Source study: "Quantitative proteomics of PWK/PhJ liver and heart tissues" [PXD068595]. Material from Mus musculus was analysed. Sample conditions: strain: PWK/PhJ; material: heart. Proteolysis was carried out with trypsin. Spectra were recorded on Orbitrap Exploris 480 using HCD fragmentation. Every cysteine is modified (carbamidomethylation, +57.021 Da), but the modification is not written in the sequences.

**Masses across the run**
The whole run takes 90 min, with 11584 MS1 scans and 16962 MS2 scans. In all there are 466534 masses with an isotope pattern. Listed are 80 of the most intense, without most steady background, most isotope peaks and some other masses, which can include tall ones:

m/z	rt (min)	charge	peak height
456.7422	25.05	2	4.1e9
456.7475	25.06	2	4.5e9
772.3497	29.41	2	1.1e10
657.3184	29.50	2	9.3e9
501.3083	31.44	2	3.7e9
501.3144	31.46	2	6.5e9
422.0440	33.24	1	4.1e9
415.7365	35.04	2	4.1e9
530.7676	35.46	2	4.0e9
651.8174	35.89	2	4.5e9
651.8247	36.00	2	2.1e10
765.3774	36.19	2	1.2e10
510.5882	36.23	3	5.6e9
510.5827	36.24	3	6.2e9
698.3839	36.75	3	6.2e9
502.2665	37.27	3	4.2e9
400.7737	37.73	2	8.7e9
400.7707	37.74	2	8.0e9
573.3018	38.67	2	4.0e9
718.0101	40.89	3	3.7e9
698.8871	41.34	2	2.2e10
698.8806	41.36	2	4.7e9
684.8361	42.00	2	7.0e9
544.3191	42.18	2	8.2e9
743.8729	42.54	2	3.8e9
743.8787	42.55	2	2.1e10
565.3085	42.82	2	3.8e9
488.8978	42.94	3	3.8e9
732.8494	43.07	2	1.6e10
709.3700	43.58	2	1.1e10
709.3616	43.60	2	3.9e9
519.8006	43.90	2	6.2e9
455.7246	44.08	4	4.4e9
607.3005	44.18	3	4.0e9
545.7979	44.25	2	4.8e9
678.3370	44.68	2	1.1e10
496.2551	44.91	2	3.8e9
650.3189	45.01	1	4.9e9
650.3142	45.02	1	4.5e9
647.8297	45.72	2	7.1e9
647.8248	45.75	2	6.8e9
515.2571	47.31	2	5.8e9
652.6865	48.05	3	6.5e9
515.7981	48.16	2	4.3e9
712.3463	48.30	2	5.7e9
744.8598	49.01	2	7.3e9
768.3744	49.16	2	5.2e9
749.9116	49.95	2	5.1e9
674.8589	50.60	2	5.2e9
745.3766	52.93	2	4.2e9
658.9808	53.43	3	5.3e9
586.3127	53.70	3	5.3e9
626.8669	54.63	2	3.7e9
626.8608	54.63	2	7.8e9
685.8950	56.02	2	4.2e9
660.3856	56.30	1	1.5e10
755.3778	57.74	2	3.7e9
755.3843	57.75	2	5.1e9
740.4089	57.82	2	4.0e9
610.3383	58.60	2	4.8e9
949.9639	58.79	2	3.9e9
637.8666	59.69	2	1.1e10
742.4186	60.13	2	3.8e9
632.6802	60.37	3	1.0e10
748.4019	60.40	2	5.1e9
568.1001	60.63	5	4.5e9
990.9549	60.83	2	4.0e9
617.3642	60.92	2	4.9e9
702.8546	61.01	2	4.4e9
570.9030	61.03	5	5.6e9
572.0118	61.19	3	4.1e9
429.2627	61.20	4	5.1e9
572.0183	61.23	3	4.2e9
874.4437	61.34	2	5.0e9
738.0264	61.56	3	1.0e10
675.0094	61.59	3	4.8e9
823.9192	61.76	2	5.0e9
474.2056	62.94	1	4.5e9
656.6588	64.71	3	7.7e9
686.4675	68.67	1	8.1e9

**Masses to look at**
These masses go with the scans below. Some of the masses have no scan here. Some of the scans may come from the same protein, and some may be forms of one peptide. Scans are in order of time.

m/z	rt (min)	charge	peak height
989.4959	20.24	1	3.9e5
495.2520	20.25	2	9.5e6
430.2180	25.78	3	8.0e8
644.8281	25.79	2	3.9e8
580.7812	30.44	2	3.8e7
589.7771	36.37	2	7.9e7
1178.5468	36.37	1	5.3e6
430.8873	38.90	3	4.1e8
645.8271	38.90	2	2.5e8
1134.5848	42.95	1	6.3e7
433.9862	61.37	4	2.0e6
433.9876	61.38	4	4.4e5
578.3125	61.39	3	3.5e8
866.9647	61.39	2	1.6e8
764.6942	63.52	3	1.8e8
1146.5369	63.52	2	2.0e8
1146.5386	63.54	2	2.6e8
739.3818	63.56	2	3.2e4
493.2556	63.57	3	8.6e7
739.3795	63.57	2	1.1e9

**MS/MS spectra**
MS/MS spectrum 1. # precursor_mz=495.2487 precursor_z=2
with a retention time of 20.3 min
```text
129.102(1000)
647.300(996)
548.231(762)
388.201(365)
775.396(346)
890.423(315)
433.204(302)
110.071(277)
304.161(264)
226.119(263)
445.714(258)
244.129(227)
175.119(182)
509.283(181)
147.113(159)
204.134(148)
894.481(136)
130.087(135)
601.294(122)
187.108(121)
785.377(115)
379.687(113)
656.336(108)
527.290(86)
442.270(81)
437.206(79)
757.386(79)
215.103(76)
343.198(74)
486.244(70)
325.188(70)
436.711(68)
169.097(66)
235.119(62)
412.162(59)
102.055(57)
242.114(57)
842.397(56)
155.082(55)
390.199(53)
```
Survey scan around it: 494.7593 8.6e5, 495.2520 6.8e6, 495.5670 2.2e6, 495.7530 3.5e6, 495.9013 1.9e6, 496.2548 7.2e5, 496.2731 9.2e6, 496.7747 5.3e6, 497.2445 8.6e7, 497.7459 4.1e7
Peak identities:
175.119	y1
304.161	y2
433.204	y3
548.231	y4
647.300	y5
775.396	y6
388.201	y6²⁺
890.423	y7
445.714	y7²⁺
215.103	b2
343.198	b3
442.270	b4
757.386	y6-H2O
379.687	y6-NH3²⁺
436.711	y7-H2O²⁺
437.206	y7-NH3²⁺
325.188	b3-H2O
187.108	a2
486.244	prec-H2O²⁺
244.129	internal DK
102.055	imm. E
Proposed peptide: VDKVDEER
Certainty: 99%
Alternatives: none
Source protein: Troponin I, cardiac muscle (Tnni3, P48787)
Probable co-eluting peptide: RQLEEEGK [z=2] - y1 147.113, y2 204.134, b4 527.290, b5 656.336, b6 785.377, b7 842.397

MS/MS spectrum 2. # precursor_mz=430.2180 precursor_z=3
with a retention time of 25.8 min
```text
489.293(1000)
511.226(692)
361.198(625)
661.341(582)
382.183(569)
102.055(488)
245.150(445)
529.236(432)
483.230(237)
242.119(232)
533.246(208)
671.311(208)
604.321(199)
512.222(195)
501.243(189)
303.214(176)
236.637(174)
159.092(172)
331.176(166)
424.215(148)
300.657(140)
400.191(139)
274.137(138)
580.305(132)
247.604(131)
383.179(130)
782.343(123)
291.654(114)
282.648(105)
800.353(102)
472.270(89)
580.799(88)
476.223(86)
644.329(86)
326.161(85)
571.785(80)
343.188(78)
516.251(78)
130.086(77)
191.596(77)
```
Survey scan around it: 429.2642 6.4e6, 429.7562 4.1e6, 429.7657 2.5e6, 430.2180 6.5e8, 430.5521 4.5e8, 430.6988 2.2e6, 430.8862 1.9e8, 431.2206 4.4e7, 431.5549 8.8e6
Peak identities:
303.214	y2
489.293	y3
245.150	y3²⁺
604.321	y4
661.341	y5
331.176	y5²⁺
580.305	y9²⁺
400.191	b3
529.236	b4
800.353	b7
130.086	y1-NH3
472.270	y3-NH3
236.637	y3-NH3²⁺
571.785	y9-NH3²⁺
382.183	b3-H2O
191.596	b3-H2O²⁺
511.226	b4-H2O
782.343	b7-H2O
102.055	a1
501.243	a4
424.215	prec-H2O³⁺
343.188	internal WR
159.092	imm. W
Proposed peptide: ENREVGDWRK
Certainty: 99%
Alternatives: none
Source protein: Troponin I, cardiac muscle (Tnni3, P48787)

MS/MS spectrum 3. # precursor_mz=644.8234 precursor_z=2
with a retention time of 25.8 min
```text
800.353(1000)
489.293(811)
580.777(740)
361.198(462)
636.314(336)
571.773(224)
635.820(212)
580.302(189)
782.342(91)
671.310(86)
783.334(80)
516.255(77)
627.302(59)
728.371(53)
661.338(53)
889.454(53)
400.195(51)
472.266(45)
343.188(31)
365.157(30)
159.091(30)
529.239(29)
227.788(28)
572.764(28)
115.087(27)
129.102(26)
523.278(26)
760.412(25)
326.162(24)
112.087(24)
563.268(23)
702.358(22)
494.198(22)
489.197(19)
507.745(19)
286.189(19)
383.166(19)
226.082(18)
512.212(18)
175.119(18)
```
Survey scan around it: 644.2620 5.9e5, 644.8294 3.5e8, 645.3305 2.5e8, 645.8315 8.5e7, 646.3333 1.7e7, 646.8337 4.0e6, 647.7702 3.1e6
The same neutral mass as scan 2, in a different charge state and at about the same time. Shared peaks include that scan's b3, b4, b7, y3, y5 and y9²⁺.
Peak identities:
489.293	y3
661.338	y5
760.412	y6
889.454	y7
523.278	y8²⁺
580.302	y9²⁺
400.195	b3
529.239	b4
800.353	b7
571.773	b9²⁺
129.102	y1-H2O
286.189	y2-NH3
472.266	y3-NH3
226.082	b2-H2O
383.166	b3-NH3
512.212	b4-NH3
782.342	b7-H2O
783.334	b7-NH3
635.820	prec-H2O²⁺
636.314	prec-NH3²⁺
343.188	internal WR
112.087	imm. R-NH3
159.091	imm. W
Proposed peptide: ENREVGDWRK
Certainty: 99%
Alternatives: none
Source protein: Troponin I, cardiac muscle (Tnni3, P48787)

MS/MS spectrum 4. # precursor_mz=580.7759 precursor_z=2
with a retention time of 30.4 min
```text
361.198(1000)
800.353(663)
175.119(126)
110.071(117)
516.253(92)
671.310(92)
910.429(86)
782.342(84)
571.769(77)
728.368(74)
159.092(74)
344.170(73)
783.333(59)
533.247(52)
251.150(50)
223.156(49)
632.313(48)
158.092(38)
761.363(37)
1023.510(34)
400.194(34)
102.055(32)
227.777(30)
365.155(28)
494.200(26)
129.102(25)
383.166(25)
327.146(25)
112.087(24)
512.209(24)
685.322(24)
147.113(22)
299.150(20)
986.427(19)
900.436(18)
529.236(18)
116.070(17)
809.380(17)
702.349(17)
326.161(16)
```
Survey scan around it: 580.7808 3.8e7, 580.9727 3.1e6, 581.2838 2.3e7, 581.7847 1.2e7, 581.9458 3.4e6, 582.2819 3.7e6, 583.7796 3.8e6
Compared with scan 2, the neutral mass is about 128.09 Da lighter. The peaks in common include that scan's b3, b4 and b7. Moved by the same mass, divided by the ion's charge: scan 2's y2 to 175.119 (y1 here), y3 to 361.198 (y2 here), y5 to 533.247 (y4 here), y9²⁺ to 516.253 (y8²⁺ here).
Peak identities:
175.119	y1
361.198	y2
533.247	y4
632.313	y5
761.363	y6
516.253	y8²⁺
400.194	b3
529.236	b4
685.322	b6
800.353	b7
986.427	b8
158.092	y1-NH3
344.170	y2-NH3
900.436	y7-NH3
383.166	b3-NH3
512.209	b4-NH3
782.342	b7-H2O
783.333	b7-NH3
102.055	a1
571.769	prec-H2O²⁺
112.087	imm. R-NH3
159.092	imm. W
Proposed peptide: ENREVGDWR
Certainty: 99%
Alternatives: none
Source protein: Troponin I, cardiac muscle (Tnni3, P48787)

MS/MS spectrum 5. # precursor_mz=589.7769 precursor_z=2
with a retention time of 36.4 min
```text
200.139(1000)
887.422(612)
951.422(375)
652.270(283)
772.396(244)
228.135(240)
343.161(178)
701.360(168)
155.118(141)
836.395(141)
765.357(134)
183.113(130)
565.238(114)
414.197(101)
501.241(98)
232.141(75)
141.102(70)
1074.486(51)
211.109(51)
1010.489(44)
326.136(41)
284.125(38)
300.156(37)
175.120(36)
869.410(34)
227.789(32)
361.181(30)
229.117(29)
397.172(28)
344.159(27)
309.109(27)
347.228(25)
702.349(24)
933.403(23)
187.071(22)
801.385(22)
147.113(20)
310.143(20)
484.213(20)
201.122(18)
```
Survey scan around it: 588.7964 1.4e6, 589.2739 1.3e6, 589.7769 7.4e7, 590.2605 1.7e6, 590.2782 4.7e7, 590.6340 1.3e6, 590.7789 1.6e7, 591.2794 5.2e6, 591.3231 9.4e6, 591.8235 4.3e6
Peak identities:
175.120	y1
232.141	y2
361.181	y3
565.238	y5
652.270	y6
765.357	y7
836.395	y8
951.422	y9
228.135	b2
343.161	b3
414.197	b4
344.159	y3-NH3
501.241	y5-CH4SO
701.360	y7-CH4SO
772.396	y8-CH4SO
887.422	y9-CH4SO
933.403	y9-H2O
211.109	b2-NH3
326.136	b3-NH3
397.172	b4-NH3
200.139	a2
183.113	internal LS-H2O
187.071	internal DA
201.122	internal LS
229.117	internal ID
300.156	internal IDA
Proposed peptide: NIDALSGM(+15.99)EGR
Certainty: 99%
Alternatives: none
Source protein: Troponin I, cardiac muscle (Tnni3, P48787)

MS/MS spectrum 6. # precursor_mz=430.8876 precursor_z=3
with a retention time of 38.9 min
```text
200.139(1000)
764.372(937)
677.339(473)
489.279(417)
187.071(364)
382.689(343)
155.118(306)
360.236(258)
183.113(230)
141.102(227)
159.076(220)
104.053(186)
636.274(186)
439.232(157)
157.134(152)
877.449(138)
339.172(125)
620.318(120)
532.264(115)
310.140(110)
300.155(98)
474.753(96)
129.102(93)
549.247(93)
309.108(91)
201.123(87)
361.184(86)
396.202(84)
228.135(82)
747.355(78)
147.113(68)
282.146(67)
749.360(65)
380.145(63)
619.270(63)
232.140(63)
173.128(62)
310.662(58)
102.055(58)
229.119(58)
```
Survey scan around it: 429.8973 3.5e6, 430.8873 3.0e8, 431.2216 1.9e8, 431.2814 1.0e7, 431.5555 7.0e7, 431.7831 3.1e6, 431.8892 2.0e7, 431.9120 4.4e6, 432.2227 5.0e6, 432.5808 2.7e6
Against scan 5, the neutral mass is about 112.10 Da heavier. The peaks in common include that scan's b2. Shifted by that mass: that scan's y5 to 677.339 (y6 here), y6 to 764.372 (y7 here), y7 to 877.449 (y8 here).
Peak identities:
147.113	y1
360.236	y3
489.279	y4
620.318	y5
310.662	y5²⁺
677.339	y6
339.172	y6²⁺
764.372	y7
382.689	y7²⁺
877.449	y8
439.232	y8²⁺
474.753	y9²⁺
532.264	y10²⁺
228.135	b2
129.102	y1-H2O
747.355	y7-NH3
200.139	a2
159.076	internal DA-CO
173.128	internal LS-CO
183.113	internal LS-H2O
187.071	internal DA
201.123	internal LS
229.119	internal ID
300.155	internal IDA
102.055	imm. E
104.053	imm. M
Proposed peptide: NIDALSGMEGRK
Certainty: 99%
Alternatives: none
Source protein: Troponin I, cardiac muscle (Tnni3, P48787)

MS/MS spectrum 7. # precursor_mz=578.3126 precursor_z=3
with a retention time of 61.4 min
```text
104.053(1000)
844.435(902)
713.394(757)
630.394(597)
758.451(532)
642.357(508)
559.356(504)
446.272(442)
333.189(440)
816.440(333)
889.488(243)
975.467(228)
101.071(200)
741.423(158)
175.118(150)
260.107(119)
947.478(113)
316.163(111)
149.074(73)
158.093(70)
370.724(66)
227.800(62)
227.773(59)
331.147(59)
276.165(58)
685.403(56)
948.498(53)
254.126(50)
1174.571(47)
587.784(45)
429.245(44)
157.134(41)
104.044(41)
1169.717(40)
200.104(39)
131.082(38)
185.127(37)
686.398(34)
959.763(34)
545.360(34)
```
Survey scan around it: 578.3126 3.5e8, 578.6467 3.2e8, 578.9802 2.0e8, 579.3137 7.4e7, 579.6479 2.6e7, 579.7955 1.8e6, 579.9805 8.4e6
Peak identities:
175.118	y1
276.165	y2
333.189	y3
446.272	y4
559.356	y5
630.394	y6
758.451	y7
889.488	y8
642.357	b6
713.394	b7
844.435	b8
975.467	b9
1174.571	b11
587.784	b11²⁺
158.093	y1-NH3
316.163	y3-NH3
429.245	y4-NH3
741.423	y7-NH3
370.724	y7-H2O²⁺
685.403	a7
816.440	a8
947.478	a9
157.134	internal AL-CO
185.127	internal AL
200.104	internal QA
260.107	internal MQ
101.071	imm. Q
104.053	imm. M
Proposed peptide: VRISADAMMQALLGTR
Certainty: 99%
Alternatives: none
Source protein: Troponin I, cardiac muscle (Tnni3, P48787)

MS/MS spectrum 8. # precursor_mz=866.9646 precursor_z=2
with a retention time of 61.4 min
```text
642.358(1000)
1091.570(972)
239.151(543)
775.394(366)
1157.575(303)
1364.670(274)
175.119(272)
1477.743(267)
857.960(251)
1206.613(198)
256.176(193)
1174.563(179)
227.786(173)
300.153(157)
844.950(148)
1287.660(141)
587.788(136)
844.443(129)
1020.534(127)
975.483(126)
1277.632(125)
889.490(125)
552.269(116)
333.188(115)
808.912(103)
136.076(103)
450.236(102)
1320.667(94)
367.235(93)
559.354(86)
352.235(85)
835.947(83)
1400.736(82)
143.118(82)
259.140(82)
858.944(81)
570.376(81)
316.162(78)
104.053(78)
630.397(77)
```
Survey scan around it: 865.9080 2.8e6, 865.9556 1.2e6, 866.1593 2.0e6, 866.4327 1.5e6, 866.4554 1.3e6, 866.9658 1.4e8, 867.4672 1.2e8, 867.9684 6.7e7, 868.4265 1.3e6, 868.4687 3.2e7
The same neutral mass as scan 7, in a different charge state and at about the same time. Recurring here: scan 7's b9, b11, b11²⁺, y1, y3, y5, y6 and y8.
Peak identities:
175.119	y1
333.188	y3
559.354	y5
630.397	y6
889.490	y8
1020.534	y9
1091.570	y10
1206.613	y11
1277.632	y12
1364.670	y13
1477.743	y14
256.176	b2
642.358	b6
844.443	b8
975.483	b9
552.269	b10²⁺
1174.563	b11
587.788	b11²⁺
1287.660	b12
1400.736	b13
259.140	y2-NH3
316.162	y3-NH3
808.912	y15-NH3²⁺
239.151	b2-NH3
352.235	b3-NH3
857.960	prec-H2O²⁺
104.053	imm. M
Proposed peptide: VRISADAMMQALLGTR
Certainty: 99%
Alternatives: none
Source protein: Troponin I, cardiac muscle (Tnni3, P48787)

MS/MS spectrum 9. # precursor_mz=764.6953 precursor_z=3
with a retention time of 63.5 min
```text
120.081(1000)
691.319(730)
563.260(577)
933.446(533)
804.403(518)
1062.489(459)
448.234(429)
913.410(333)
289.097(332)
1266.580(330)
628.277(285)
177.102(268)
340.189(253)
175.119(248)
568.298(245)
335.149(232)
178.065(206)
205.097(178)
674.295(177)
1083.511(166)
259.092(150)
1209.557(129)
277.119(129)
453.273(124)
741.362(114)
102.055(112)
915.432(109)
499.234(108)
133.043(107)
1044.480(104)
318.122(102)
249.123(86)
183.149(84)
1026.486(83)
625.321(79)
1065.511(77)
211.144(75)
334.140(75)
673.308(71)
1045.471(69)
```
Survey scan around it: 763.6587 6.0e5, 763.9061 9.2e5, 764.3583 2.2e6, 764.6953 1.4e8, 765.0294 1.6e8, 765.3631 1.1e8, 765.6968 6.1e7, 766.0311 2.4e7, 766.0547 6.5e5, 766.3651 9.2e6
Peak identities:
175.119	y1
335.149	y2
448.234	y3
563.260	y4
691.319	y5
804.403	y6
933.446	y7
1062.489	y8
1209.557	y9
1266.580	y10
289.097	b2
499.234	b4
628.277	b5
741.362	b6
913.410	b8
1026.486	b9
1083.511	b10
318.122	y2-NH3
673.308	y5-H2O
674.295	y5-NH3
915.432	y7-H2O
1044.480	y8-H2O
1045.471	y8-NH3
1065.511	b10-H2O
133.043	a1
177.102	internal GF-CO
183.149	internal PL-CO
205.097	internal GF
211.144	internal PL
249.123	internal FE-CO
259.092	internal EE
277.119	internal FE
334.140	internal GFE
340.189	internal PLE
453.273	internal PLEL
568.298	internal PLELD
625.321	internal PLELDG
102.055	imm. E
120.081	imm. F
Proposed peptide: CQPLELDGLGFEELQDLCR
Certainty: 99%
Alternatives: none
Source protein: Troponin I, cardiac muscle (Tnni3, P48787)

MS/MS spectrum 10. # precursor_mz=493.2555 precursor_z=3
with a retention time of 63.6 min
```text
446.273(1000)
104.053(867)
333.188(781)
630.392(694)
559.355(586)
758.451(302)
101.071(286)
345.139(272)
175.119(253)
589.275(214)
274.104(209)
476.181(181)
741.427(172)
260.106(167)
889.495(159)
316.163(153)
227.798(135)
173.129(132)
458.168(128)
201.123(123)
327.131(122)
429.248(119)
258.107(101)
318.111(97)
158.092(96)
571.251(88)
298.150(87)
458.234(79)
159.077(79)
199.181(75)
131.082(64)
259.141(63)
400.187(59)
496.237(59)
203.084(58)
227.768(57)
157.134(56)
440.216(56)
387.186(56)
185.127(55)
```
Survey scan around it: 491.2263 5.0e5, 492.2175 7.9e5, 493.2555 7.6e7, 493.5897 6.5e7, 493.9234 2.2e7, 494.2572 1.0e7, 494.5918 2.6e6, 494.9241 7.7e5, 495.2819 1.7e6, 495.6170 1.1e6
Relative to scan 8, the neutral mass is about 255.17 Da lighter. Recurring here: that scan's y1, y3, y5, y6 and y8. Shifted by that mass: scan 8's b6 to 387.186 (b4 here).
Peak identities:
175.119	y1
333.188	y3
446.273	y4
559.355	y5
630.392	y6
758.451	y7
889.495	y8
201.123	b2
387.186	b4
158.092	y1-NH3
259.141	y2-NH3
316.163	y3-NH3
429.248	y4-NH3
741.427	y7-NH3
440.216	b5-H2O
571.251	b6-H2O
173.129	a2
131.082	internal SA-CO
157.134	internal AL-CO
159.077	internal SA
185.127	internal AL
203.084	internal AM
258.107	internal ADA
260.106	internal MQ
274.104	internal SAD
318.111	internal DAM
345.139	internal SADA
101.071	imm. Q
104.053	imm. M
Proposed peptide: ISADAMMQALLGTR
Certainty: 99%
Alternatives: none
Source protein: Troponin I, cardiac muscle (Tnni3, P48787)

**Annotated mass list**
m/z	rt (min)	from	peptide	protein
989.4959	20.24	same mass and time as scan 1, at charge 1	VDKVDEER	Tnni3
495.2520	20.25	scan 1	VDKVDEER	Tnni3
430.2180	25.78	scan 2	ENREVGDWRK	Tnni3
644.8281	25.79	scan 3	ENREVGDWRK	Tnni3
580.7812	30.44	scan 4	ENREVGDWR	Tnni3
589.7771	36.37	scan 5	NIDALSGM(+15.99)EGR	Tnni3
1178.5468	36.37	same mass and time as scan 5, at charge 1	NIDALSGM(+15.99)EGR	Tnni3
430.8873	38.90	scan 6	NIDALSGMEGRK	Tnni3
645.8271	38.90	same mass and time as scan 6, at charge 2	NIDALSGMEGRK	Tnni3
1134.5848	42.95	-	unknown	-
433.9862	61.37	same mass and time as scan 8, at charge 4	VRISADAMMQALLGTR	Tnni3
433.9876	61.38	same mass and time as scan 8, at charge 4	VRISADAMMQALLGTR	Tnni3
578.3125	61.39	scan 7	VRISADAMMQALLGTR	Tnni3
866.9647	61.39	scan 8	VRISADAMMQALLGTR	Tnni3
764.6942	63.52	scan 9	CQPLELDGLGFEELQDLCR	Tnni3
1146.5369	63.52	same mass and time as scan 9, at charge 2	CQPLELDGLGFEELQDLCR	Tnni3
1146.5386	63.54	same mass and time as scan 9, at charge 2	CQPLELDGLGFEELQDLCR	Tnni3
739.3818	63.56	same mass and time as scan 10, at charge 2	ISADAMMQALLGTR	Tnni3
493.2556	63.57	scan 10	ISADAMMQALLGTR	Tnni3
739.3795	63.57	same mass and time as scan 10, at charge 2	ISADAMMQALLGTR	Tnni3

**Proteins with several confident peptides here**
- Scans 1, 2, 3, 4, 5, 6, 7, 8, 9 and 10: 8 peptides of Troponin I, cardiac muscle (Tnni3, P48787). These scans cover residues 81-99, 105-112, 148-163 and 185-206 of its 211 residues.